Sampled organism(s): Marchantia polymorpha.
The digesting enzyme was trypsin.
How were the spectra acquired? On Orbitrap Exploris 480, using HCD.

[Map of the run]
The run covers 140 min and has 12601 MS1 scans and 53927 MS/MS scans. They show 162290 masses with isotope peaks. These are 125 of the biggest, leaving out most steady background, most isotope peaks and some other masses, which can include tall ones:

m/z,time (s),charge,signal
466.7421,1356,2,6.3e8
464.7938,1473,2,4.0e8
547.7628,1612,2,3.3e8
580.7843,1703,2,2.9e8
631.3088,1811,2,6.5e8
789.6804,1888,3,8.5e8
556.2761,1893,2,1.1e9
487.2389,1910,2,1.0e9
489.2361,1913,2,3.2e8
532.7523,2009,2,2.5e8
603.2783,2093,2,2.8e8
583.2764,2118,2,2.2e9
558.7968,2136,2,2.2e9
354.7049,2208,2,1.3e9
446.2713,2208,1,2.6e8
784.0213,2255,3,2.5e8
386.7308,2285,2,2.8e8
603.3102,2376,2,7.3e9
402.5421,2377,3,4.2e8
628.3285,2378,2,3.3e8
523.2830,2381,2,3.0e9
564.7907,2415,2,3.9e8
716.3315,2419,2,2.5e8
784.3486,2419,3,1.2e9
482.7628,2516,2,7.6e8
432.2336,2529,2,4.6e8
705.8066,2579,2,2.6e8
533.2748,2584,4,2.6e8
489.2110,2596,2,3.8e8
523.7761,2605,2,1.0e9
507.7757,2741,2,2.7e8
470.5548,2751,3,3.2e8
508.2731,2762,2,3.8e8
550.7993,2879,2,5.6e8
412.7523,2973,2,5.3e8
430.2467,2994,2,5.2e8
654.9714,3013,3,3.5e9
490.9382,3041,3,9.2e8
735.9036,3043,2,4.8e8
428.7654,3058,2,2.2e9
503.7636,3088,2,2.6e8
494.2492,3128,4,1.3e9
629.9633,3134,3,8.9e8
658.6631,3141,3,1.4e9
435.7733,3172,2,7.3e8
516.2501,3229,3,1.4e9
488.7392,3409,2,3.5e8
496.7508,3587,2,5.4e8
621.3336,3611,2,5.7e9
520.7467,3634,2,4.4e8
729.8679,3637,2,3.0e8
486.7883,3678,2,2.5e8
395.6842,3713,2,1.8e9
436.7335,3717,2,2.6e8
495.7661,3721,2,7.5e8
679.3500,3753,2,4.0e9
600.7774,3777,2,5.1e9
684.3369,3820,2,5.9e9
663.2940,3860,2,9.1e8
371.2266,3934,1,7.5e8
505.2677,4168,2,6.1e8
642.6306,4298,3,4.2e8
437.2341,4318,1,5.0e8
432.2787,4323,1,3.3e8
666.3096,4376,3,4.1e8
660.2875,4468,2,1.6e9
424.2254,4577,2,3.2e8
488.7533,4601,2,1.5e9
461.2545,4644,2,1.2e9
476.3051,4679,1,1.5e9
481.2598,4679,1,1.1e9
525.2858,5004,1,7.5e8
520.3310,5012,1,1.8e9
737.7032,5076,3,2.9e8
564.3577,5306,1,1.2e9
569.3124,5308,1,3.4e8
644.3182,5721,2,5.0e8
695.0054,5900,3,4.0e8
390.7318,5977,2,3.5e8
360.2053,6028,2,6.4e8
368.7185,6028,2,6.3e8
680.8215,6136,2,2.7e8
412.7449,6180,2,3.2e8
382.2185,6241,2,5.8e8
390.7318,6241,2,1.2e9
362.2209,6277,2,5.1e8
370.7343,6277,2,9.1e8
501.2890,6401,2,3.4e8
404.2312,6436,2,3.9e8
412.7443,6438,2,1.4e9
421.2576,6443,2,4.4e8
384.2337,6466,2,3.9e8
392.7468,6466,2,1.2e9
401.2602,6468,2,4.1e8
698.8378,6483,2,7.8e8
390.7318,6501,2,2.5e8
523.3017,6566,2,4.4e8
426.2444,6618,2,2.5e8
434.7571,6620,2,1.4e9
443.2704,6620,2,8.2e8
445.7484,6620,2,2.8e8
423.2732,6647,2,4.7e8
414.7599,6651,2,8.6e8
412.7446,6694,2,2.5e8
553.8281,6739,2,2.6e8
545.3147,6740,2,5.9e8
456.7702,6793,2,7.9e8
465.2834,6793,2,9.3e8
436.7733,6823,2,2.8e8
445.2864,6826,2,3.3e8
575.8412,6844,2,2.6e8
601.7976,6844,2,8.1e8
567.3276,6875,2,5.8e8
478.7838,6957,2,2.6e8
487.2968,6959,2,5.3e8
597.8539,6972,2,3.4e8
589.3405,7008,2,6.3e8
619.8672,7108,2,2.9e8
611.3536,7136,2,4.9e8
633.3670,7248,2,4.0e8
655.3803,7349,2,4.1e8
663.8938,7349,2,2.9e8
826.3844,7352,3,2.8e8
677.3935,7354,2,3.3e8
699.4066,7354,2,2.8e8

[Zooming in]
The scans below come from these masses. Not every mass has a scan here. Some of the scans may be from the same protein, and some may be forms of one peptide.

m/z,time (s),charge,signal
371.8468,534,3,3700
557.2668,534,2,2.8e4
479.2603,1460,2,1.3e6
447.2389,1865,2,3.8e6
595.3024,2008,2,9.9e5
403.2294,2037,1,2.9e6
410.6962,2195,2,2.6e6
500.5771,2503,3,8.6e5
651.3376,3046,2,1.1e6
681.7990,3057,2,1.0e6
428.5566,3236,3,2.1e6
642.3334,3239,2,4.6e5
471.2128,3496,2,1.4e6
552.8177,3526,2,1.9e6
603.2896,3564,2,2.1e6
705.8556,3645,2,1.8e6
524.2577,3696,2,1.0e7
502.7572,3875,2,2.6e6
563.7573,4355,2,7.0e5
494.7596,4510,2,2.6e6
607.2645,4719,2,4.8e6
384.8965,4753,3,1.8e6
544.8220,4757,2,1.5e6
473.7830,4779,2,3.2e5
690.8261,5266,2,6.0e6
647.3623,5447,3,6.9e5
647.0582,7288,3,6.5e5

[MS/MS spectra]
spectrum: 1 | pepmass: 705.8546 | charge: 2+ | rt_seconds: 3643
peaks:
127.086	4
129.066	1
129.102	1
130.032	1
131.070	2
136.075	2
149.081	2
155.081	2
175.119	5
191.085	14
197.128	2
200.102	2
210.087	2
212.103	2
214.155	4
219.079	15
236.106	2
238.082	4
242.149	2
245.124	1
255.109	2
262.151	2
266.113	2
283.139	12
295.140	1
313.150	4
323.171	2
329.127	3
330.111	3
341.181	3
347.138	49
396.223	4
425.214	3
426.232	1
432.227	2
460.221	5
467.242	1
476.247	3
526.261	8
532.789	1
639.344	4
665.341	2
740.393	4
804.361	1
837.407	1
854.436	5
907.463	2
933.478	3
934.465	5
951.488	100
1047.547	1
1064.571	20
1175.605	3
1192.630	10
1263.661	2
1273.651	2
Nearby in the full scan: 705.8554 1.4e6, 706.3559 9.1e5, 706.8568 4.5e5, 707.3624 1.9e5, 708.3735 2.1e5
First choice: M[+15.9949]AQLPNTITYSR, very strong
From: (S)-2-hydroxy-acid oxidase (Mp_1g01210, A0AAF6AK88)
Assignments: imm. Y 136.08 | b2-CH4SO 155.08 | y1 175.12 | a2 191.09 | int. AQ 200.10 | int. PN 212.10 | int. QL-CO 214.16 | b2 219.08 | int. QL 242.15 | y2-NH3 245.12 | y2 262.15 | b3-CH4SO 283.14 | int. PNT-H2O 295.14 | int. PNT 313.15 | b3-H2O 329.13 | b3-NH3 330.11 | b3 347.14 | b4-CH4SO 396.22 | y3 425.21 | int. LPNT 426.23 | a4 432.23 | b4 460.22 | y8-H2O++ 467.24 | y8++ 476.25 | y4 526.26 | y9++ 532.79 | y5 639.34 | y6 740.39 | y7-NH3 837.41 | y7 854.44 | y8-H2O 933.48 | y8-NH3 934.47 | y8 951.49 | y9-NH3 1047.55 | y9 1064.57 | y10-NH3 1175.61 | y10 1192.63 | y11 1263.66

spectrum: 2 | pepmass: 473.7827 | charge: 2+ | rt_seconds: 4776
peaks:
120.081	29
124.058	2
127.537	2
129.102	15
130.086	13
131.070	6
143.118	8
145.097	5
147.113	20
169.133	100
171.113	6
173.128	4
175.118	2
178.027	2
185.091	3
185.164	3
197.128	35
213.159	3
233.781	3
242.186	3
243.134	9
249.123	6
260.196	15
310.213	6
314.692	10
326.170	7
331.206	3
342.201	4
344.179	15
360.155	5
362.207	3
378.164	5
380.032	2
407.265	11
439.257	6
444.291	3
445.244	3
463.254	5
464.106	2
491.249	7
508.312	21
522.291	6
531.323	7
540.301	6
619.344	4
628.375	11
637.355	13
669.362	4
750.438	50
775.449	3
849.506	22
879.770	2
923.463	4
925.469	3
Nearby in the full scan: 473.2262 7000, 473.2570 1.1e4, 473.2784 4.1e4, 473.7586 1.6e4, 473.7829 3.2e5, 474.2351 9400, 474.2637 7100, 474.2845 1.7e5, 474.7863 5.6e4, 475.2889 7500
First choice: PVIETFLK, very strong
From: ATP citrate synthase (AXG93_4908s1150, A0A176WA76)
Assignments: imm. F 120.08 | y1-H2O 129.10 | y1-NH3 130.09 | y1 147.11 | a2 169.13 | int. VI-CO 185.16 | b2 197.13 | int. VI 213.16 | y2-H2O 242.19 | int. IE 243.13 | int. TF 249.12 | y2 260.20 | b3 310.21 | int. IET-H2O 326.17 | int. VIE 342.20 | int. IET 344.18 | int. ETF-H2O 360.16 | int. TFL 362.21 | int. ETF 378.16 | y3 407.27 | b4 439.26 | int. IETF 491.25 | y4 508.31 | b5-H2O 522.29 | b5 540.30 | y5-H2O 619.34 | y5 637.36 | b6-H2O 669.36 | y6 750.44 | y7 849.51

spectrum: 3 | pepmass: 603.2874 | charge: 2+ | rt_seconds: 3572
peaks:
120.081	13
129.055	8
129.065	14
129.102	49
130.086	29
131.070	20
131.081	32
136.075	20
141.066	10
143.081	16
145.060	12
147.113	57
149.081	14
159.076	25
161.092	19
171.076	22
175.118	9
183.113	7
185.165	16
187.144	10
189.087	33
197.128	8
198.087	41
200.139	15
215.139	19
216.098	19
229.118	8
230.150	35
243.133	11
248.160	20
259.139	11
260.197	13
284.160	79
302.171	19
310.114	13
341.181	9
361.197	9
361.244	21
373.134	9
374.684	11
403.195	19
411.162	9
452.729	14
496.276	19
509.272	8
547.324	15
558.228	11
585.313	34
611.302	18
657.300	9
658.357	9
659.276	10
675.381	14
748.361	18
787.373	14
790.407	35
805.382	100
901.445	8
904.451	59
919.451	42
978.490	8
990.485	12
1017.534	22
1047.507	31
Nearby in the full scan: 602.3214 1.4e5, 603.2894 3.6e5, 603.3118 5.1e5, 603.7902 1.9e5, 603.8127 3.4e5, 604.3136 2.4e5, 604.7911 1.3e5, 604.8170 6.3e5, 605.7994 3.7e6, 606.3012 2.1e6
First choice: ASGAEDQWTLK, strong
From: (S)-2-hydroxy-acid oxidase (Mp_1g01210, A0AAF6AK88)
Assignments: y1-H2O 129.10 | y1-NH3 130.09 | a2 131.08 | b2-H2O 141.07 | y1 147.11 | b2 159.08 | b3-H2O 198.09 | b3 216.10 | y2 260.20 | y3 361.24 | int. EDQ 373.13 | y4 547.32 | y5-NH3 658.36 | y5 675.38 | y6 790.41 | y7-H2O 901.45 | y7 919.45 | y8 990.49 | y9 1047.51

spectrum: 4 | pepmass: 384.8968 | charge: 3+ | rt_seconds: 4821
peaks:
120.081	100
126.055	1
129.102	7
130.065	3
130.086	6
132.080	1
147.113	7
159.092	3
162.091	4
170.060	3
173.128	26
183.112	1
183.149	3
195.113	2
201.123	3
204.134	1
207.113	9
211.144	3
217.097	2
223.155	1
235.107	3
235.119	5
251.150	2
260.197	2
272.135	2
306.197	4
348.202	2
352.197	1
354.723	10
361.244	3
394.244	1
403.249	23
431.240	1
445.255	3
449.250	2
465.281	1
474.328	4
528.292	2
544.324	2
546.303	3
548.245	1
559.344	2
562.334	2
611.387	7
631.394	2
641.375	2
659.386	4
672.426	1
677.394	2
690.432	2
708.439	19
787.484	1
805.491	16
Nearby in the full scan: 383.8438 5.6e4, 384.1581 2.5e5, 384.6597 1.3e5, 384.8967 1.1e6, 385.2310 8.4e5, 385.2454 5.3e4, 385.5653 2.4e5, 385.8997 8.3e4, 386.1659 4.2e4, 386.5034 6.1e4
First choice: FSLPPHLTLK, very strong
From: (S)-2-hydroxy-acid oxidase (Mp_1g01210, A0AAF6AK88)
Assignments: imm. F 120.08 | y1-H2O 129.10 | y1-NH3 130.09 | y1 147.11 | int. SL-CO 173.13 | int. SL-H2O 183.11 | int. LP-CO 183.15 | int. PP 195.11 | int. SL 201.12 | a2 207.11 | int. LP 211.14 | b2-H2O 217.10 | int. HL-CO 223.16 | b2 235.11 | int. PH 235.12 | int. HL 251.15 | y2 260.20 | y5++ 306.20 | int. PHL 348.20 | int. HLT 352.20 | y6++ 354.72 | y3 361.24 | y7-H2O++ 394.24 | y7++ 403.25 | int. LPPH 445.26 | int. PHLT 449.25 | int. HLTL 465.28 | y4 474.33 | int. PPHLT 546.30 | int. PHLTL 562.33 | y5 611.39 | int. PPHLTL 659.39 | y6-H2O 690.43 | y6 708.44 | y7-H2O 787.48 | y7 805.49

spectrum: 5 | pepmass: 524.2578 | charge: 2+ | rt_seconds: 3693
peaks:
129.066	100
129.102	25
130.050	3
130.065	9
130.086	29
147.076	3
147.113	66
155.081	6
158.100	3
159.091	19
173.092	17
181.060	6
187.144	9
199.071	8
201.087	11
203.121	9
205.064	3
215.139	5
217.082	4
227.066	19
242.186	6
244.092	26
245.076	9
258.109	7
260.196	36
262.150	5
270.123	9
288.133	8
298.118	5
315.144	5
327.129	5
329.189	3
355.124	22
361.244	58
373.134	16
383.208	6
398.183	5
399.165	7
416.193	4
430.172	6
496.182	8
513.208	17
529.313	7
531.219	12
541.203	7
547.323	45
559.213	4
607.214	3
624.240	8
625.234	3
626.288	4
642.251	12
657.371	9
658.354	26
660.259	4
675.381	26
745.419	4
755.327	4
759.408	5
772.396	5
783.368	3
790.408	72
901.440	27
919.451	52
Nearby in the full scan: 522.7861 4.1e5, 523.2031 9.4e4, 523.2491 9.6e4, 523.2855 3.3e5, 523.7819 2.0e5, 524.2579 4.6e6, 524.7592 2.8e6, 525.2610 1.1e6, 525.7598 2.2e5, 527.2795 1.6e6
Relative to scan 3, the neutral mass is about 158.06 Da lighter. Shared peaks include scan 3's y1, y2, y3, y4, y5, y6 and y7.
First choice: GAEDQWTLK, very strong
From: (S)-2-hydroxy-acid oxidase (Mp_1g01210, A0AAF6AK88)
Assignments: b2 129.07 | y1-H2O 129.10 | y1-NH3 130.09 | y1 147.11 | imm. W 159.09 | int. AE-CO 173.09 | int. TL-CO 187.14 | int. AE 201.09 | int. TL 215.14 | int. ED-CO 217.08 | int. ED-H2O 227.07 | y2-H2O 242.19 | int. DQ 244.09 | int. ED 245.08 | b3 258.11 | y2 260.20 | int. WT-H2O 270.12 | int. WT 288.13 | int. QW 315.14 | y5-H2O++ 329.19 | b4-H2O 355.12 | y3 361.24 | b4 373.13 | int. QWT-H2O 398.18 | int. QWT 416.19 | int. DQW 430.17 | y4-H2O 529.31 | int. DQWT 531.22 | y4 547.32 | int. EDQW 559.21 | y5-H2O 657.37 | y5-NH3 658.35 | y5 675.38 | y6-H2O 772.40 | y6 790.41 | y7-H2O 901.44 | y7 919.45

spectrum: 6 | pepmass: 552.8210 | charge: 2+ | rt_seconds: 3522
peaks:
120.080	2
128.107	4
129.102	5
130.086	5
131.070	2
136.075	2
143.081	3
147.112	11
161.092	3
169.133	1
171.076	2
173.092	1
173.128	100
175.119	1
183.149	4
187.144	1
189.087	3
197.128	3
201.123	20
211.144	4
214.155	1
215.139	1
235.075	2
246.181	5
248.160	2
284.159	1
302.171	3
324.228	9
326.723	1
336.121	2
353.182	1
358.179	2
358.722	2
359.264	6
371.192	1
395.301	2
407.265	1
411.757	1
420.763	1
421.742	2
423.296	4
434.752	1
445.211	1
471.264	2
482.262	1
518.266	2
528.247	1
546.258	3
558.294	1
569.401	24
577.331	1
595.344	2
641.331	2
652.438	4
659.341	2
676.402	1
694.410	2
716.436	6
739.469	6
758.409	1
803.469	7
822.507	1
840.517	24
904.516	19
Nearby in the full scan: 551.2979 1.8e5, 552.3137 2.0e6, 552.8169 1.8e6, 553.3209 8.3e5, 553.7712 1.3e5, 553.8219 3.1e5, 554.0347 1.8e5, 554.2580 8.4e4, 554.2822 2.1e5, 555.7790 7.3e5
First choice: SITSM[+15.9949]PILVK, very strong
From: (S)-2-hydroxy-acid oxidase (Mp_1g01210, A0AAF6AK88)
Assignments: y1-H2O 129.10 | y1-NH3 130.09 | y1 147.11 | int. TS-CO 161.09 | int. TS-H2O 171.08 | a2 173.13 | int. PI-CO 183.15 | int. IT-CO 187.14 | int. TS 189.09 | int. IT-H2O 197.13 | b2 201.12 | int. PI 211.14 | int. IT 215.14 | int. SM[+15.9949] 235.08 | y2 246.18 | b3-H2O 284.16 | b3 302.17 | int. PIL 324.23 | y6-CH4SO++ 326.72 | int. TSM[+15.9949] 336.12 | int. M[+15.9949]PI 358.18 | y6++ 358.72 | y3 359.26 | b4-H2O 371.19 | int. PILV 423.30 | int. SM[+15.9949]PI 445.21 | int. M[+15.9949]PIL 471.26 | y5 569.40 | y6-CH4SO 652.44 | y6 716.44 | y7-CH4SO 739.47 | y7 803.47 | y8-CH4SO 840.52 | y8 904.52

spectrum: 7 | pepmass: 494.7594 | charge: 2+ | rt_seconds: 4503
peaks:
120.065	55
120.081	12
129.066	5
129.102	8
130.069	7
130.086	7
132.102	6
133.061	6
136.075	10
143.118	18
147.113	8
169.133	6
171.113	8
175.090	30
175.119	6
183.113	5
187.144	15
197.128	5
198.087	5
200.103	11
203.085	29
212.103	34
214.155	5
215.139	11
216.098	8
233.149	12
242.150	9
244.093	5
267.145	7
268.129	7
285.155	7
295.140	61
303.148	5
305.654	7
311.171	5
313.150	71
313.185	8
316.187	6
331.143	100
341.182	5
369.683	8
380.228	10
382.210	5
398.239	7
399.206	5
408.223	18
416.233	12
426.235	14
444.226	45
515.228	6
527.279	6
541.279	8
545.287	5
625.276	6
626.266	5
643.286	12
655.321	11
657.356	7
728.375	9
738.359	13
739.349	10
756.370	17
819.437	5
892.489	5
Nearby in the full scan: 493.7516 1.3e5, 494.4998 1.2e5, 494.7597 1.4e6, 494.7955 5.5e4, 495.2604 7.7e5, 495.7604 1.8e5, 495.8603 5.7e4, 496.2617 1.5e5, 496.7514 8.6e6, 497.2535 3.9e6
First choice: MAQLPNTIT, very strong
From: (S)-2-hydroxy-acid oxidase (Mp_1g01210, A0AAF6AK88)
Assignments: y1 120.07 | a2 175.09 | int. NT-H2O 198.09 | int. AQ 200.10 | b2 203.09 | int. PN 212.10 | int. QL-CO 214.16 | y2-H2O 215.14 | int. NT 216.10 | y2 233.15 | int. QL 242.15 | int. PNT-H2O 295.14 | a3 303.15 | int. PNT 313.15 | int. AQL 313.19 | y3-H2O 316.19 | b3 331.14 | a4 416.23 | int. LPNT 426.24 | b4 444.23 | y5-H2O 527.28 | b5 541.28 | y5 545.29 | b6 655.32 | a7 728.38 | b7-H2O 738.36 | b7-NH3 739.35 | b7 756.37

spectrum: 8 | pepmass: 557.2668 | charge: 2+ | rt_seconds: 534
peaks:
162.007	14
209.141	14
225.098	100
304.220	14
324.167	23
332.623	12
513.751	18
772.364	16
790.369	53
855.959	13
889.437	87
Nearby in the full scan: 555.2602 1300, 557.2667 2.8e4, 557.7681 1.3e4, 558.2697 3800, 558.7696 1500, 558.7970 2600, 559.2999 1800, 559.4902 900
First choice: SHVQTEQER, strong
From: (S)-2-hydroxy-acid oxidase (Mp_1g01210, A0AAF6AK88)
Assignments: b2 225.10 | b3 324.17 | y8++ 513.75 | y6-H2O 772.36 | y6 790.37 | y7 889.44

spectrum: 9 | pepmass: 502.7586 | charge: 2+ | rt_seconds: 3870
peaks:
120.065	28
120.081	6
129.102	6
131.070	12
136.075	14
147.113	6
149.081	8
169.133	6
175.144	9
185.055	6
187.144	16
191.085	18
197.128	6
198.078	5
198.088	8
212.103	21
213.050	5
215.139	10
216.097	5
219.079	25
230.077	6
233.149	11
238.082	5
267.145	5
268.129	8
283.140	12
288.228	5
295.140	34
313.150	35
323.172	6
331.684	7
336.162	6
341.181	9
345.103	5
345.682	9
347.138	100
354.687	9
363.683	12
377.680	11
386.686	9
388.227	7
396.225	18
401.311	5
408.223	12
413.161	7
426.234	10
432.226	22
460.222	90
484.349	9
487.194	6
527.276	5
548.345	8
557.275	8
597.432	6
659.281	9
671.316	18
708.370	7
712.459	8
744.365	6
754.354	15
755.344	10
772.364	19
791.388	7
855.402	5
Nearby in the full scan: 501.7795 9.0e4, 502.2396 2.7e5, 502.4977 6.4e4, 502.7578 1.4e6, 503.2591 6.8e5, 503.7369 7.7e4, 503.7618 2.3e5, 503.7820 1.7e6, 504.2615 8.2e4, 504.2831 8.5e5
Relative to scan 7, the neutral mass is about 16.00 Da heavier. The peaks in common include that scan's y1 and y2. Shifted by that mass: that scan's b2 to 219.08, b3 to 347.14, b4 to 460.22, b5 to 557.28, b6 to 671.32.
First choice: M[+15.9949]AQLPNTIT, very strong
From: (S)-2-hydroxy-acid oxidase (Mp_1g01210, A0AAF6AK88)
Assignments: y1 120.07 | a2 191.09 | int. NT-H2O 198.09 | int. PN 212.10 | y2-H2O 215.14 | int. NT 216.10 | b2 219.08 | y2 233.15 | b3-CH4SO 283.14 | int. PNT-H2O 295.14 | int. PNT 313.15 | b3 347.14 | b4-CH4SO 396.23 | int. LPNT 426.23 | a4 432.23 | b4 460.22 | y5-H2O 527.28 | b5 557.28 | b6 671.32 | b7-CH4SO 708.37 | a7 744.37 | b7-H2O 754.35 | b7-NH3 755.34 | b7 772.36

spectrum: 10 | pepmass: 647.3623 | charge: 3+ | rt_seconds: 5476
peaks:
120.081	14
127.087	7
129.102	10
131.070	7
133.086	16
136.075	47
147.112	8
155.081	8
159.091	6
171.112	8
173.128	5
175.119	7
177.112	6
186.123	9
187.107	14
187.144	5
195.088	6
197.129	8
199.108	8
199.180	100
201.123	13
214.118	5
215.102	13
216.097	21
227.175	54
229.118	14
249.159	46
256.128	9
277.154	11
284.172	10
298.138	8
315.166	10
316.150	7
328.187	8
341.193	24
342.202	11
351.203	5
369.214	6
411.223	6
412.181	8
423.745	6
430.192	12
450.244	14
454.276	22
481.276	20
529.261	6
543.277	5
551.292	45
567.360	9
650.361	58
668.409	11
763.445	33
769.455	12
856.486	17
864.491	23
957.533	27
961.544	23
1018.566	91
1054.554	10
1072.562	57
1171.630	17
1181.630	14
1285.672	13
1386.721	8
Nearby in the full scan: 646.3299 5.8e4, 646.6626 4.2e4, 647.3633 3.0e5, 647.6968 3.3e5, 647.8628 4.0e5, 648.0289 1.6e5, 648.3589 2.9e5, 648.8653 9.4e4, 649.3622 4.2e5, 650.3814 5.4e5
First choice: ILIDVTNVDTSTTILGHK, very strong
From: (S)-2-hydroxy-acid oxidase (Mp_1g01210, A0AAF6AK88)
Assignments: y1-H2O 129.10 | y1 147.11 | a2 199.18 | b2 227.18 | y2 284.17 | int. DVT-H2O 298.14 | int. VTN 315.17 | int. DVT 316.15 | int. IDV 328.19 | y3 341.19 | int. LID 342.20 | int. DVTN 430.19 | y4 454.28 | y5 567.36 | y6 668.41 | y8 856.49 | y9 957.53 | y10-H2O 1054.55 | y10 1072.56 | y12 1285.67 | y13 1386.72
Probable co-eluting peptide: LYGPTLVTGFAR (2+, m/z 647.86): y1 175.12 | b2 277.15 | y4 450.24 | y5 551.29 | y6 650.36 | y7 763.45 | y8 864.49 | y9 961.54 | y10 1018.57 | y11 1181.63

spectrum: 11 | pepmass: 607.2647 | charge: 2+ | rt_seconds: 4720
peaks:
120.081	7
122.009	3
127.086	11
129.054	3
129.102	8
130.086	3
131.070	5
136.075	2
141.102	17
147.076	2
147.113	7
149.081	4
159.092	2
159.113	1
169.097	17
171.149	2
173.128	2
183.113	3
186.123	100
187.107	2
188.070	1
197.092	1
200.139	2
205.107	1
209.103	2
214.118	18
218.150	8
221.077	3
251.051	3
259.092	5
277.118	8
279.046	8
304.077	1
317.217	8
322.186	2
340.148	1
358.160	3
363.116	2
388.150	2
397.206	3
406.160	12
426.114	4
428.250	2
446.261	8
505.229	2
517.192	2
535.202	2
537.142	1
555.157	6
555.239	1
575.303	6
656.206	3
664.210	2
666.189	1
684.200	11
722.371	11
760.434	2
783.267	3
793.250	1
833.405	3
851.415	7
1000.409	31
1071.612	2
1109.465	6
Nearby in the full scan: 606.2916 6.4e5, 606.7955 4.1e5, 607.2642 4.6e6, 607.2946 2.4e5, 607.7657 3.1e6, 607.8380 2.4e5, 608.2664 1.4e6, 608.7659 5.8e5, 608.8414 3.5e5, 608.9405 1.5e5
First choice: NVC[+45.9877]EFEEVAK, very strong
From: (S)-2-hydroxy-acid oxidase (Mp_1g01210, A0AAF6AK88)
Assignments: imm. F 120.08 | y1-H2O 129.10 | y1-NH3 130.09 | y1 147.11 | a2 186.12 | b2-NH3 197.09 | y2-H2O 200.14 | b2 214.12 | y2 218.15 | int. C[+45.9877]E-CO 251.05 | int. EE 259.09 | int. EF 277.12 | int. C[+45.9877]E 279.05 | y3 317.22 | int. EEV-H2O 340.15 | int. EEV 358.16 | b3 363.12 | int. EFE-H2O 388.15 | int. EFE 406.16 | int. C[+45.9877]EF 426.11 | y4-H2O 428.25 | y4 446.26 | int. FEEV 505.23 | int. EFEE 535.20 | int. C[+45.9877]EFE 555.16 | y5 575.30 | y6 722.37 | y7-H2O 833.41 | y7 851.42 | y8 1000.41

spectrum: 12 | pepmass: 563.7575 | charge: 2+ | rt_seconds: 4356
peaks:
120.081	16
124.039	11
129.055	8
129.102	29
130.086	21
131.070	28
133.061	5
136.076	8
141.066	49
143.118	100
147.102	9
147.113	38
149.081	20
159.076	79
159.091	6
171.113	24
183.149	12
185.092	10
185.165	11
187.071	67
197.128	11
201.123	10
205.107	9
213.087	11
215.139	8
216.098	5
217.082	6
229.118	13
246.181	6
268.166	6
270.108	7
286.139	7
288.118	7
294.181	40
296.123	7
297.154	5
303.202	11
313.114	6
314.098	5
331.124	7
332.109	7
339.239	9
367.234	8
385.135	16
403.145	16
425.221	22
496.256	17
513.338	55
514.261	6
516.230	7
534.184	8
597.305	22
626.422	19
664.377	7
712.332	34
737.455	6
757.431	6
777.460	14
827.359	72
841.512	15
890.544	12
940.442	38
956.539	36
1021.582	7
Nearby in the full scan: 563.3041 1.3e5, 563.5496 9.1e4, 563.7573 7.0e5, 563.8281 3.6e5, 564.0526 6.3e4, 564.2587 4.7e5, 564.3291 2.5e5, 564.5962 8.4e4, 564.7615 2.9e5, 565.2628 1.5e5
First choice: GELDDTAMFK, very strong
From: ATP citrate synthase (AXG93_4908s1150, A0A176WA76)
Assignments: imm. F 120.08 | y1-H2O 129.10 | y1-NH3 130.09 | y1 147.11 | a2 159.08 | b2 187.07 | int. DTA-H2O 270.11 | int. DTA 288.12 | y2 294.18 | int. DDT-H2O 314.10 | int. DDT 332.11 | int. DDTA 403.15 | y3 425.22 | y4 496.26 | y5 597.31 | y6 712.33 | y7 827.36 | y8 940.44

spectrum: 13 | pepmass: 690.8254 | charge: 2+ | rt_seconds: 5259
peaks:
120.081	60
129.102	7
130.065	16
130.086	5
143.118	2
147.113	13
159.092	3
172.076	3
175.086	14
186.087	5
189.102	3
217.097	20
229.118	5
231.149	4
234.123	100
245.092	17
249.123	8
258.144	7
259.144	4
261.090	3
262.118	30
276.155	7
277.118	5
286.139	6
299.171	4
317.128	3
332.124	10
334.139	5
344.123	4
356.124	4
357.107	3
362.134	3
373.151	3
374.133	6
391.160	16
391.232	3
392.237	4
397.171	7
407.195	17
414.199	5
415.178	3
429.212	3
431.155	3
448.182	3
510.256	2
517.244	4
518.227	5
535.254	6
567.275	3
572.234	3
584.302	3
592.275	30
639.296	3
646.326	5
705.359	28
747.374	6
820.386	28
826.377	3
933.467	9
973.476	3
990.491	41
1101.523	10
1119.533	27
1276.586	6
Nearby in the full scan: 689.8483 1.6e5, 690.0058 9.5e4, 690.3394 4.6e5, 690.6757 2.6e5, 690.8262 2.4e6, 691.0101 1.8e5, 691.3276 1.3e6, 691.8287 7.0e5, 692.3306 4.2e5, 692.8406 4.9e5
First choice: NFEGLDLGQMEK, very strong
From: (S)-2-hydroxy-acid oxidase (Mp_1g01210, A0AAF6AK88)
Assignments: imm. F 120.08 | y1-H2O 129.10 | y1-NH3 130.09 | y1 147.11 | int. GQ 186.09 | int. LD 229.12 | a2 234.12 | b2-NH3 245.09 | int. FE-CO 249.12 | y2-H2O 258.14 | int. ME 261.09 | b2 262.12 | y2 276.16 | int. FE 277.12 | int. GLD 286.14 | int. LGQ 299.17 | int. GQM 317.13 | int. FEG 334.14 | b3-H2O 373.15 | b3-NH3 374.13 | b3 391.16 | y3 407.20 | int. DLGQ 414.20 | b4-NH3 431.16 | b4 448.18 | y4-H2O 517.24 | y4-NH3 518.23 | y4 535.25 | y5 592.28 | y6 705.36 | y7 820.39 | y8 933.47 | y9 990.49 | y10-H2O 1101.52 | y10 1119.53

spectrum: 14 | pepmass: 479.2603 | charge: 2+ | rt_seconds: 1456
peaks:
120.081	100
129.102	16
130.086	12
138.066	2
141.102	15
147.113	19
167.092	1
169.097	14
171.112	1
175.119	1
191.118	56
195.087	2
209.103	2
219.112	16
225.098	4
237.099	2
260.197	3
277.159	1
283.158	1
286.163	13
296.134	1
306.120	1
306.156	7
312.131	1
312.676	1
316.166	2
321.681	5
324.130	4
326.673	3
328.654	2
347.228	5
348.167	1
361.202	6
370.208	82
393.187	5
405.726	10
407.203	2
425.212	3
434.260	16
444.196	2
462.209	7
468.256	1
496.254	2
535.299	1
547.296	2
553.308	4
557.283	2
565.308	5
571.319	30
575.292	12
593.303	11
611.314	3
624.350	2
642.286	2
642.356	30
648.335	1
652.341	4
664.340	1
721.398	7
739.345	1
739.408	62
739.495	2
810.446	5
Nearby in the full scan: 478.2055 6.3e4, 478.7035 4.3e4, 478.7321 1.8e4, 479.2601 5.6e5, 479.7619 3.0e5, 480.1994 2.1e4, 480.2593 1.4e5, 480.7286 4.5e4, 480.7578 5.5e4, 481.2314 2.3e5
First choice: FAPAHSSLK, very strong
From: MalT-like TPR region domain-containing protein (MARPO_0056s0120, A0A2R6WUZ1)
Assignments: imm. F 120.08 | y1-H2O 129.10 | y1-NH3 130.09 | int. AP-CO 141.10 | y1 147.11 | int. AP 169.10 | a2 191.12 | int. AH 209.10 | b2 219.11 | int. HS 225.10 | y2 260.20 | y5-H2O++ 277.16 | y5++ 286.16 | int. AHS 296.13 | int. PAH 306.16 | int. HSS 312.13 | y6-H2O++ 312.68 | b3 316.17 | y6++ 321.68 | y3 347.23 | y7-H2O++ 361.20 | y7++ 370.21 | int. PAHS 393.19 | y8++ 405.73 | int. HSSL 425.21 | y4 434.26 | y5-H2O 553.31 | y5 571.32 | int. PAHSSL 593.30 | y6-H2O 624.35 | y6 642.36 | y7-H2O 721.40 | y7 739.41 | y8 810.45

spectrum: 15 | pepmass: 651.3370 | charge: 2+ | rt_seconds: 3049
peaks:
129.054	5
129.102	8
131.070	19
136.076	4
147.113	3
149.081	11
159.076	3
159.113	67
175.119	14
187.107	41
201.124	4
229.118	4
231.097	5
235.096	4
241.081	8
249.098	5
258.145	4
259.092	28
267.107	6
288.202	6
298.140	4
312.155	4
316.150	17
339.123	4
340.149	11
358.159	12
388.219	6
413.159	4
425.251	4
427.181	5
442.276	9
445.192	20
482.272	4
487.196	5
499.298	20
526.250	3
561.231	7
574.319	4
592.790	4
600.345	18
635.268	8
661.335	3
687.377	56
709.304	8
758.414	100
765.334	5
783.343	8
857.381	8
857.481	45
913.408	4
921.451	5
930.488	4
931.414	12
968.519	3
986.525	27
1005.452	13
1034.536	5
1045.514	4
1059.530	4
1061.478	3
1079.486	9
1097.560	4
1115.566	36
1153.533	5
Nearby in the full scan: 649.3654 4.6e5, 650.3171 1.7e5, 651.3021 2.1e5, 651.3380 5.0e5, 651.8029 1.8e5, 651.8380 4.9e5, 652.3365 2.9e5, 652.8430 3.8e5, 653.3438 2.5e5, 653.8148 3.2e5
First choice: SVEEVASTGPGIR, very strong
From: (S)-2-hydroxy-acid oxidase (Mp_1g01210, A0AAF6AK88)
Assignments: int. AS 159.08 | a2 159.11 | y1 175.12 | b2 187.11 | int. VE-CO 201.12 | int. VE 229.12 | int. EE-CO 231.10 | int. EE-H2O 241.08 | int. VAS 258.15 | int. EE 259.09 | y2 288.20 | b3-H2O 298.14 | b3 316.15 | int. VEE-H2O 340.15 | int. VEE 358.16 | y4-NH3 425.25 | b4-H2O 427.18 | y4 442.28 | b4 445.19 | y5-NH3 482.27 | y5 499.30 | b5-H2O 526.25 | y6 600.35 | y7 687.38 | y8 758.41 | y9 857.48 | y10-H2O 968.52 | y10 986.53 | y11-H2O 1097.56 | y11 1115.57

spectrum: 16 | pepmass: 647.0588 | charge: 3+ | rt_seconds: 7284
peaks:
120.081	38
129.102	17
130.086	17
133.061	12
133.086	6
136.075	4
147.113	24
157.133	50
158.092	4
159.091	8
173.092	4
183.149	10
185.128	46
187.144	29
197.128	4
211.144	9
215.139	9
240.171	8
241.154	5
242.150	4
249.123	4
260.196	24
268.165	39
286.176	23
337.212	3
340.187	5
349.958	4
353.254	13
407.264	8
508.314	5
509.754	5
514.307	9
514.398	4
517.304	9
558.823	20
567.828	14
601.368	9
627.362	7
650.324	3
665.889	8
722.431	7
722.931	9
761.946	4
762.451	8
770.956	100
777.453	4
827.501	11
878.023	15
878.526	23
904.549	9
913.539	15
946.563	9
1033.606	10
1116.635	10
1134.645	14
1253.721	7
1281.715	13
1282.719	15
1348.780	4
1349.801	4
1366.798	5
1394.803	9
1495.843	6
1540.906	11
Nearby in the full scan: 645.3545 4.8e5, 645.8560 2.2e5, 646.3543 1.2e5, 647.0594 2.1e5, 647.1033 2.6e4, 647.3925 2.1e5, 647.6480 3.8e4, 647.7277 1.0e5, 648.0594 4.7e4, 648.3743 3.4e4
Against scan 2, this peptide measures about 992.60 Da heavier. The peaks in common include that scan's y1, y2, y3 and y4.
First choice: IATLPLEVRPVIETFLK, very strong
From: ATP citrate synthase (AXG93_4908s1150, A0A176WA76)
Assignments: imm. F 120.08 | y1-H2O 129.10 | y1-NH3 130.09 | y1 147.11 | a2 157.13 | int. AT 173.09 | int. LP-CO 183.15 | b2 185.13 | int. TL-CO 187.14 | int. PV 197.13 | int. LP 211.14 | int. TL 215.14 | int. TF 249.12 | y2 260.20 | b3-H2O 268.17 | b3 286.18 | int. PLE 340.19 | y3 407.26 | y4 508.31 | y10++ 601.37 | y11++ 665.89 | y12++ 722.43 | y12++ M+1 722.93 | y13-H2O++ 761.95 | y13-NH3++ 762.45 | y13++ 770.96 | y14++ 827.50 | y15++ 878.02 | y15++ M+1 878.53 | y16++ 913.54 | y8 946.56 | y13 1540.91

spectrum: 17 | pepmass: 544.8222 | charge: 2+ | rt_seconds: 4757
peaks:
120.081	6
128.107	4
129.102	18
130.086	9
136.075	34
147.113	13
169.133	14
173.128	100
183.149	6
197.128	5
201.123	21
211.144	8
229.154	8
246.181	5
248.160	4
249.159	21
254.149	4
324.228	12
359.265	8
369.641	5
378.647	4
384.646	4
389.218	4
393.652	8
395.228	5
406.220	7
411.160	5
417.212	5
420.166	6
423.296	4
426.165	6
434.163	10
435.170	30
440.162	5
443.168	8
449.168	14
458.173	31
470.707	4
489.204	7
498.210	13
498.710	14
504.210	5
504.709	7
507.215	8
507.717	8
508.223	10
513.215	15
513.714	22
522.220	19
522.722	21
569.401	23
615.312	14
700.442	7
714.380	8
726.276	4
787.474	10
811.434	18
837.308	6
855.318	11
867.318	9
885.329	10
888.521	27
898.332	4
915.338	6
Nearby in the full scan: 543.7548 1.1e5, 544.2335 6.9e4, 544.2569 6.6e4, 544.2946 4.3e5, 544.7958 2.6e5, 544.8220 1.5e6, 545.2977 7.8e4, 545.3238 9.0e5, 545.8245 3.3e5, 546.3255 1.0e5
Relative to scan 6, the neutral mass is about 16.00 Da lighter. The peaks in common include scan 6's b2, y1, y2, y3 and y5. Moved by the same mass: that scan's y6 to 700.44, y7 to 787.47, y8 to 888.52.
First choice: SITSMPILVK, very strong
From: (S)-2-hydroxy-acid oxidase (Mp_1g01210, A0AAF6AK88)
Assignments: y1-H2O 129.10 | y1-NH3 130.09 | y1 147.11 | a2 173.13 | b2 201.12 | y2-NH3 229.15 | y2 246.18 | int. PIL 324.23 | y3 359.27 | int. PILV 423.30 | y5 569.40 | y6 700.44 | y7 787.47 | y8 888.52

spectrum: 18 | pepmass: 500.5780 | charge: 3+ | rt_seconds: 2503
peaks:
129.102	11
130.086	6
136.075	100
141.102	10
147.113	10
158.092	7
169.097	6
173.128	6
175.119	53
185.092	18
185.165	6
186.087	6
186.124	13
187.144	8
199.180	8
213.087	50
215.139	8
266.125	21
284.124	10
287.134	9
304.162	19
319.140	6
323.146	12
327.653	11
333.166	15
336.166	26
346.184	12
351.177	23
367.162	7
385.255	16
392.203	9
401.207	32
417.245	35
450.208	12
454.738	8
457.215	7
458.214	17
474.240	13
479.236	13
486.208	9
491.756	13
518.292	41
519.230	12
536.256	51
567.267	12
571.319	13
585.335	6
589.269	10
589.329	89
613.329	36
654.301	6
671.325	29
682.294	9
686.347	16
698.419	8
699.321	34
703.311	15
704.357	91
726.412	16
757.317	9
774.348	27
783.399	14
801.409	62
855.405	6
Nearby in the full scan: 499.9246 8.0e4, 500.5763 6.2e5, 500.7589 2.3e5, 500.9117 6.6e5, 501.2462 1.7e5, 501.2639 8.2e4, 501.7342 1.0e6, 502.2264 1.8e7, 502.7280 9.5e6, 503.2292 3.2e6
First choice: NVHQGYPDATLER, very strong
From: CRAL-TRIO domain-containing protein (AXG93_1333s1020, A0A176WP44)
Assignments: imm. Y 136.08 | y1-NH3 158.09 | y1 175.12 | int. PD-CO 185.09 | int. QG 186.09 | a2 186.12 | int. TL-CO 187.14 | int. PD 213.09 | int. TL 215.14 | int. HQ 266.13 | int. PDA 284.12 | y2-NH3 287.13 | y2 304.16 | int. HQG 323.15 | b3-H2O 333.17 | b3 351.18 | y7-H2O++ 392.20 | y7++ 401.21 | y3 417.25 | b4 479.24 | int. HQGY 486.21 | y4 518.29 | b5-NH3 519.23 | b5 536.26 | y5-H2O 571.32 | y5 589.33 | b12-H2O++ 654.30 | a6 671.33 | b6-NH3 682.29 | y6-H2O 686.35 | b6 699.32 | y6 704.36 | y7-H2O 783.40 | y7 801.41

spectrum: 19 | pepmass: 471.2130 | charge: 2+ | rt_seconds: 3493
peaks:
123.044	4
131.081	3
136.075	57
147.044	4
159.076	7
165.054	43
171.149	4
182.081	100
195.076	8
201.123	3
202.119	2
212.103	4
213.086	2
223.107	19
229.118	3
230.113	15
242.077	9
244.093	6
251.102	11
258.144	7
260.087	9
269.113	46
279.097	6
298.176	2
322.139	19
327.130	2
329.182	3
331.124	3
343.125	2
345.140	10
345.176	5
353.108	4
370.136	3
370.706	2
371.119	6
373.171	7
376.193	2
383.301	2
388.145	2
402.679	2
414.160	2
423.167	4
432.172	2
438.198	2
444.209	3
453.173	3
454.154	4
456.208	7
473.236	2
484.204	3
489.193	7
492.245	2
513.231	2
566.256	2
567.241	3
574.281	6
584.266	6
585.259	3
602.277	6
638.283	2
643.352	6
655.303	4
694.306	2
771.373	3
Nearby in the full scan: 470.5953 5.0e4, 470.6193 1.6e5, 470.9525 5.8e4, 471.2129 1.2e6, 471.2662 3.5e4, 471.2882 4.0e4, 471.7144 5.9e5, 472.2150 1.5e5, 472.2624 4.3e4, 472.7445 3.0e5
First choice: TQDSGLASY, very strong
From: (S)-2-hydroxy-acid oxidase (Mp_1g01210, A0AAF6AK88)
Assignments: int. AS-CO 131.08 | imm. Y 136.08 | int. AS 159.08 | y1 182.08 | a2 202.12 | b2-H2O 212.10 | b2-NH3 213.09 | b2 230.11 | int. DSG-H2O 242.08 | int. QD 244.09 | y2-H2O 251.10 | int. SGL 258.14 | int. DSG 260.09 | y2 269.11 | y3-H2O 322.14 | b3-H2O 327.13 | int. SGLA 329.18 | int. QDS 331.12 | b3 345.14 | int. DSGL 373.17 | int. QDSG 388.15 | b4-H2O 414.16 | b4 432.17 | b5 489.19 | y5-H2O 492.25 | a6 574.28 | b6-H2O 584.27 | b6 602.28 | b7-H2O 655.30 | y7-H2O 694.31

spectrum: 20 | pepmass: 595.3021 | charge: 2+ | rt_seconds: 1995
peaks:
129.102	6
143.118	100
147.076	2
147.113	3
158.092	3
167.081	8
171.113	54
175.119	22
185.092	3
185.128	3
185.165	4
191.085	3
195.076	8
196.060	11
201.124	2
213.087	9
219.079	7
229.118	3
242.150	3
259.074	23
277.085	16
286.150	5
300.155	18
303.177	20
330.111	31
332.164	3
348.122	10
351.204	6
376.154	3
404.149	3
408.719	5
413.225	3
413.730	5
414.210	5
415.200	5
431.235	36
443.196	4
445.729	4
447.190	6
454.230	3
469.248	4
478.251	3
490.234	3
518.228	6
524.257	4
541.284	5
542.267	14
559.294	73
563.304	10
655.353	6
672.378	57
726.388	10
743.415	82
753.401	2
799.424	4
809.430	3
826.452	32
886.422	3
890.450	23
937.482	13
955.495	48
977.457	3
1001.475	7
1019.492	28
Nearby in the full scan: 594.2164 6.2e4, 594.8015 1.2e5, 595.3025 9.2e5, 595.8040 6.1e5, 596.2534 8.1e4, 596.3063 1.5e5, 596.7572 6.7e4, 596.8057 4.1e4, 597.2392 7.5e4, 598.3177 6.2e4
First choice: AVEM[+15.9949]ALQQQR, very strong
From: Dynamin-related protein 3A (MARPO_0069s0084, A0A2R6WPI9)
Assignments: a2 143.12 | y1-NH3 158.09 | b2 171.11 | y1 175.12 | int. AL 185.13 | int. M[+15.9949]A-CO 191.09 | int. VE-CO 201.12 | int. M[+15.9949]A 219.08 | int. VE 229.12 | int. LQ 242.15 | int. EM[+15.9949]-H2O 259.07 | int. EM[+15.9949] 277.09 | y2-NH3 286.15 | b3 300.16 | y2 303.18 | int. EM[+15.9949]A-H2O 330.11 | int. M[+15.9949]AL 332.16 | int. EM[+15.9949]A 348.12 | int. VEM[+15.9949] 376.15 | y3-H2O 413.23 | y7-CH4SO++ 413.73 | y3-NH3 414.21 | y3 431.24 | y7++ 445.73 | b4 447.19 | b5-CH4SO 454.23 | a5 490.23 | b5 518.23 | y4-H2O 541.28 | y4-NH3 542.27 | y4 559.29 | p-CH4SO++ 563.30 | y5-NH3 655.35 | y5 672.38 | y6-NH3 726.39 | y6 743.42 | y7-CH4SO 826.45 | y7 890.45 | y8-CH4SO 955.50 | y8-H2O 1001.48 | y8 1019.49

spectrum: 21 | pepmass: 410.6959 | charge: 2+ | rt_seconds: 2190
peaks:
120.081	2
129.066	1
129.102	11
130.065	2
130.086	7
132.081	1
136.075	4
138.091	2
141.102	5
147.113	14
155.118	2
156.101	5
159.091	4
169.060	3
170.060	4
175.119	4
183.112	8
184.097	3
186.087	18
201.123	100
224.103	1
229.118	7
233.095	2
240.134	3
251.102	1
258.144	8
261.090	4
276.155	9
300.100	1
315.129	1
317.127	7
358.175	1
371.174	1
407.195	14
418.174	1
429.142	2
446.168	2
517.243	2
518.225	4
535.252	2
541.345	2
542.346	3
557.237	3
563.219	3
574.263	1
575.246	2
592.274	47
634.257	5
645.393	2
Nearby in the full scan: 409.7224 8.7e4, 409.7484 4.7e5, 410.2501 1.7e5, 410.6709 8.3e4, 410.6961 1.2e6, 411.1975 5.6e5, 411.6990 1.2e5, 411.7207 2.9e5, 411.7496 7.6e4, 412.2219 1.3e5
Compared with scan 13, this peptide measures about 560.26 Da lighter. Shared peaks include that scan's y1, y2, y3, y4 and y5.
First choice: DLGQMEK, very strong
From: (S)-2-hydroxy-acid oxidase (Mp_1g01210, A0AAF6AK88)
Assignments: y1-H2O 129.10 | y1-NH3 130.09 | y1 147.11 | int. GQ 186.09 | a2 201.12 | b2 229.12 | int. ME-CO 233.10 | a3 258.14 | int. ME 261.09 | y2 276.16 | int. GQM 317.13 | y3 407.20 | int. GQME 446.17 | y4-H2O 517.24 | y4-NH3 518.23 | y4 535.25 | y5-H2O 574.26 | y5-NH3 575.25 | y5 592.27

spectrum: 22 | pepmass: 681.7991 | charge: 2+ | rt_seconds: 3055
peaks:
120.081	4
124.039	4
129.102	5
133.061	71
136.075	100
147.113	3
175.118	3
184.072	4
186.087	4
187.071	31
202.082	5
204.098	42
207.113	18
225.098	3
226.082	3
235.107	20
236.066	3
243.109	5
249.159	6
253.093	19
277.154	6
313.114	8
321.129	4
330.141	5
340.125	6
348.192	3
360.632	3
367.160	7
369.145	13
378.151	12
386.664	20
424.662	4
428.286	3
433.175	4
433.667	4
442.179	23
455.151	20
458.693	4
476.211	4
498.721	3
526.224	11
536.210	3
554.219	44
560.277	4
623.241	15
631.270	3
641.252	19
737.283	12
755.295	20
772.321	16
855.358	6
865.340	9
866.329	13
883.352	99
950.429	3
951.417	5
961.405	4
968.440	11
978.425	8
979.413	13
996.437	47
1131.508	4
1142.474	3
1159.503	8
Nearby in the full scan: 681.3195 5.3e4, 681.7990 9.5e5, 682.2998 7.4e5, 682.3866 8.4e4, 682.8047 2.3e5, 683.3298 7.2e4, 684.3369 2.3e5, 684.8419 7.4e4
First choice: DHSDVSNQLYAN, very strong
From: Vacuolar proton pump subunit B (AXG93_2396s1030, A0A176VED0)
Assignments: y1 133.06 | imm. Y 136.08 | int. SN-H2O 184.07 | y2-H2O 186.09 | y2-NH3 187.07 | int. SN 202.08 | y2 204.10 | int. YA-CO 207.11 | a2 225.10 | int. YA 235.11 | int. NQ 243.11 | int. LY-CO 249.16 | b2 253.09 | int. LY 277.15 | b6++ 321.13 | int. SNQ 330.14 | b3 340.13 | int. LYA 348.19 | y3 367.16 | b7-H2O++ 369.15 | b7++ 378.15 | b8-H2O++ 433.18 | b8-NH3++ 433.67 | b8++ 442.18 | b4 455.15 | b9++ 498.72 | a5 526.22 | b5-H2O 536.21 | b5 554.22 | b6-H2O 623.24 | b6 641.25 | b7-H2O 737.28 | b7 755.30 | a8 855.36 | b8-H2O 865.34 | b8-NH3 866.33 | b8 883.35 | a9 968.44 | b9-H2O 978.43 | b9-NH3 979.41 | b9 996.44 | a10 1131.51 | b10-NH3 1142.47 | b10 1159.50

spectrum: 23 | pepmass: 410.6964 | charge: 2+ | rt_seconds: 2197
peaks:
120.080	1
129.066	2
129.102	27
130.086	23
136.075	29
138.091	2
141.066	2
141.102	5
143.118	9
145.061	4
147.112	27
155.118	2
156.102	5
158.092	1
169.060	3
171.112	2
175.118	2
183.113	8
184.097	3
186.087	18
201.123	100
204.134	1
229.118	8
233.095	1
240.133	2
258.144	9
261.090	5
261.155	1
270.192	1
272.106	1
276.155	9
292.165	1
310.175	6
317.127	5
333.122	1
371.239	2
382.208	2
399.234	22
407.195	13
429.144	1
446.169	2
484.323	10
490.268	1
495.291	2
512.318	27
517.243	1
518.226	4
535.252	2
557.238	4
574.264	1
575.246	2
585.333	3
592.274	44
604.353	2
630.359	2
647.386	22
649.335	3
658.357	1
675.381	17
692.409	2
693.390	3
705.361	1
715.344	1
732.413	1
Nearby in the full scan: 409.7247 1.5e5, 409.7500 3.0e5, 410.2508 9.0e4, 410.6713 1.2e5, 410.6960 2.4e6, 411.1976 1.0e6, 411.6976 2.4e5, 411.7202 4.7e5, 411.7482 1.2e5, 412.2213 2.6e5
Same precursor as scan 21 and at about the same time. The peaks in common include that scan's b2, y1, y2, y3, y4 and y5.
First choice: DLGQMEK, very strong
From: (S)-2-hydroxy-acid oxidase (Mp_1g01210, A0AAF6AK88)
Assignments: y1-H2O 129.10 | y1-NH3 130.09 | int. LG-CO 143.12 | y1 147.11 | int. GQ-CO 158.09 | int. LG 171.11 | int. GQ 186.09 | a2 201.12 | b2 229.12 | int. ME-CO 233.10 | a3 258.14 | int. ME 261.09 | y2 276.16 | int. GQM 317.13 | y3 407.20 | int. GQME 446.17 | y4-H2O 517.24 | y4-NH3 518.23 | y4 535.25 | y5-H2O 574.26 | y5-NH3 575.25 | y5 592.27 | y6 705.36

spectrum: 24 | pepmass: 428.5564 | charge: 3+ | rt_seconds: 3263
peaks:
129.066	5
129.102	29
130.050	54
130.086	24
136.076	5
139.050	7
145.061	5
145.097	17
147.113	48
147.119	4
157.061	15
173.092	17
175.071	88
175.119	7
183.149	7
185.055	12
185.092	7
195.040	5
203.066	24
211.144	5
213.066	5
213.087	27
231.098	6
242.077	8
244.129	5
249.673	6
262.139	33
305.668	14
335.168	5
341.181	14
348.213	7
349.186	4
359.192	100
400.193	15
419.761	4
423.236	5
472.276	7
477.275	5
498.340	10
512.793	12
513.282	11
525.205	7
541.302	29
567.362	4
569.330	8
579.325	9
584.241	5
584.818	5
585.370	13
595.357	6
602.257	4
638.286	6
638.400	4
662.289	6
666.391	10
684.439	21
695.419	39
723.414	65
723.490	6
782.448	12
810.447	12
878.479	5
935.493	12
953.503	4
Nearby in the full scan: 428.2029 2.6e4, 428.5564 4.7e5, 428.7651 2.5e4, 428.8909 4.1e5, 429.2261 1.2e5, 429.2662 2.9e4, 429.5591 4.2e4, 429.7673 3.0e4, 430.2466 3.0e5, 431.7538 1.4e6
First choice: DSGADRLPLPDK, very strong
From: Dynamin-related protein 3A (MARPO_0069s0084, A0A2R6WPI9)
Assignments: int. GA 129.07 | y1-H2O 129.10 | y1-NH3 130.09 | int. SG 145.06 | y1 147.11 | a2 175.07 | int. LP-CO 183.15 | b2-H2O 185.06 | int. PD-CO 185.09 | b2 203.07 | int. LP 211.14 | int. PD 213.09 | b3-H2O 242.08 | y2-H2O 244.13 | y2 262.14 | y3-H2O 341.18 | y3 359.19 | int. GADR 400.19 | y7++ 419.76 | y4 472.28 | y8++ 477.28 | y9++ 512.79 | y10++ 541.30 | y5 569.33 | b6-H2O 584.24 | y11++ 584.82 | b6 602.26

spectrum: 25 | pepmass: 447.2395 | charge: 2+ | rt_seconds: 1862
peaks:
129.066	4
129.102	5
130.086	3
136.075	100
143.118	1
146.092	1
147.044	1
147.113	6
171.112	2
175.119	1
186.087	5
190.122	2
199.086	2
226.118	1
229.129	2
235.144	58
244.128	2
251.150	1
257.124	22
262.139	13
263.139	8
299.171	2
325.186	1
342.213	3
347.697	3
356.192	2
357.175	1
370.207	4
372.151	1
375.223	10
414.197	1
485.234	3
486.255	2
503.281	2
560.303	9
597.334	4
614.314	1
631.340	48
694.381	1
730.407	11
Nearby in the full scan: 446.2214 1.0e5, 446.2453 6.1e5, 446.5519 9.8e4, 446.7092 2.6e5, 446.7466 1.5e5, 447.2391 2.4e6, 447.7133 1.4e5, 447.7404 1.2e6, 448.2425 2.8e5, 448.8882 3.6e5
First choice: YVAGQIDK, very strong
From: (S)-2-hydroxy-acid oxidase (Mp_1g01210, A0AAF6AK88)
Assignments: int. AG 129.07 | y1-H2O 129.10 | y1-NH3 130.09 | imm. Y 136.08 | int. VA-CO 143.12 | y1 147.11 | int. VA 171.11 | int. GQ 186.09 | a2 235.14 | y2-H2O 244.13 | int. AGQ 257.12 | y2 262.14 | b2 263.14 | int. GQI 299.17 | int. VAGQ 356.19 | int. QID 357.18 | int. AGQI 370.21 | y3 375.22 | int. GQID 414.20 | y4-NH3 486.26 | y4 503.28 | y5 560.30 | y6-NH3 614.31 | y6 631.34 | y7 730.41

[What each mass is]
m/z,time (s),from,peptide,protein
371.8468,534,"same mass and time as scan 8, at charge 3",SHVQTEQER,(S)-2-hydroxy-acid oxidase (A0AAF6AK88)
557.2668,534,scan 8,SHVQTEQER,(S)-2-hydroxy-acid oxidase (A0AAF6AK88)
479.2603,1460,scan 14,FAPAHSSLK,MalT-like TPR region domain-containing protein (A0A2R6WUZ1)
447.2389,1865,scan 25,YVAGQIDK,(S)-2-hydroxy-acid oxidase (A0AAF6AK88)
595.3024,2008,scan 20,AVEM[+15.9949]ALQQQR,Dynamin-related protein 3A (A0A2R6WPI9)
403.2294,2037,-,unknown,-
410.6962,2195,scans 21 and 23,DLGQMEK,(S)-2-hydroxy-acid oxidase (A0AAF6AK88)
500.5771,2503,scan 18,NVHQGYPDATLER,CRAL-TRIO domain-containing protein (A0A176WP44)
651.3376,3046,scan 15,SVEEVASTGPGIR,(S)-2-hydroxy-acid oxidase (A0AAF6AK88)
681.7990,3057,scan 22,DHSDVSNQLYAN,Vacuolar proton pump subunit B (A0A176VED0)
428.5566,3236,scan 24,DSGADRLPLPDK,Dynamin-related protein 3A (A0A2R6WPI9)
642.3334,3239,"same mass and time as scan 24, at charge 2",DSGADRLPLPDK,Dynamin-related protein 3A (A0A2R6WPI9)
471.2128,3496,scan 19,TQDSGLASY,(S)-2-hydroxy-acid oxidase (A0AAF6AK88)
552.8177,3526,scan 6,SITSM[+15.9949]PILVK,(S)-2-hydroxy-acid oxidase (A0AAF6AK88)
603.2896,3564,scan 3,ASGAEDQWTLK,(S)-2-hydroxy-acid oxidase (A0AAF6AK88)
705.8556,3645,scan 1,M[+15.9949]AQLPNTITYSR,(S)-2-hydroxy-acid oxidase (A0AAF6AK88)
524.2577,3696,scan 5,GAEDQWTLK,(S)-2-hydroxy-acid oxidase (A0AAF6AK88)
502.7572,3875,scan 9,M[+15.9949]AQLPNTIT,(S)-2-hydroxy-acid oxidase (A0AAF6AK88)
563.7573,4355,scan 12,GELDDTAMFK,ATP citrate synthase (A0A176WA76)
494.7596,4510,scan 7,MAQLPNTIT,(S)-2-hydroxy-acid oxidase (A0AAF6AK88)
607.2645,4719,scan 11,NVC[+45.9877]EFEEVAK,(S)-2-hydroxy-acid oxidase (A0AAF6AK88)
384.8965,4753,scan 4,FSLPPHLTLK,(S)-2-hydroxy-acid oxidase (A0AAF6AK88)
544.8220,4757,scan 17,SITSMPILVK,(S)-2-hydroxy-acid oxidase (A0AAF6AK88)
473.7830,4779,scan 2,PVIETFLK,ATP citrate synthase (A0A176WA76)
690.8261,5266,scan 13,NFEGLDLGQMEK,(S)-2-hydroxy-acid oxidase (A0AAF6AK88)
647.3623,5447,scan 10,ILIDVTNVDTSTTILGHK,(S)-2-hydroxy-acid oxidase (A0AAF6AK88)
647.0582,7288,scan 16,IATLPLEVRPVIETFLK,ATP citrate synthase (A0A176WA76)

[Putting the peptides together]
- Scans 1, 3, 4, 5, 6, 7, 8, 9, 10, 11, 13, 15, 17, 19, 21, 23 and 25: 14 peptides of (S)-2-hydroxy-acid oxidase (Mp_1g01210, A0AAF6AK88). These scans cover residues 10-19, 31-41, 56-73, 117-129, 177-214, 226-235 and 357-377 of its 378 residues.
- Scans 2, 12 and 16: 3 peptides of ATP citrate synthase (AXG93_4908s1150, A0A176WA76). These scans cover residues 167-183 and 216-225 of its 423 residues.
- Scans 20 and 24: 2 peptides of Dynamin-related protein 3A (MARPO_0069s0084, A0A2R6WPI9). These scans cover residues 539-548 and 567-578 of its 875 residues.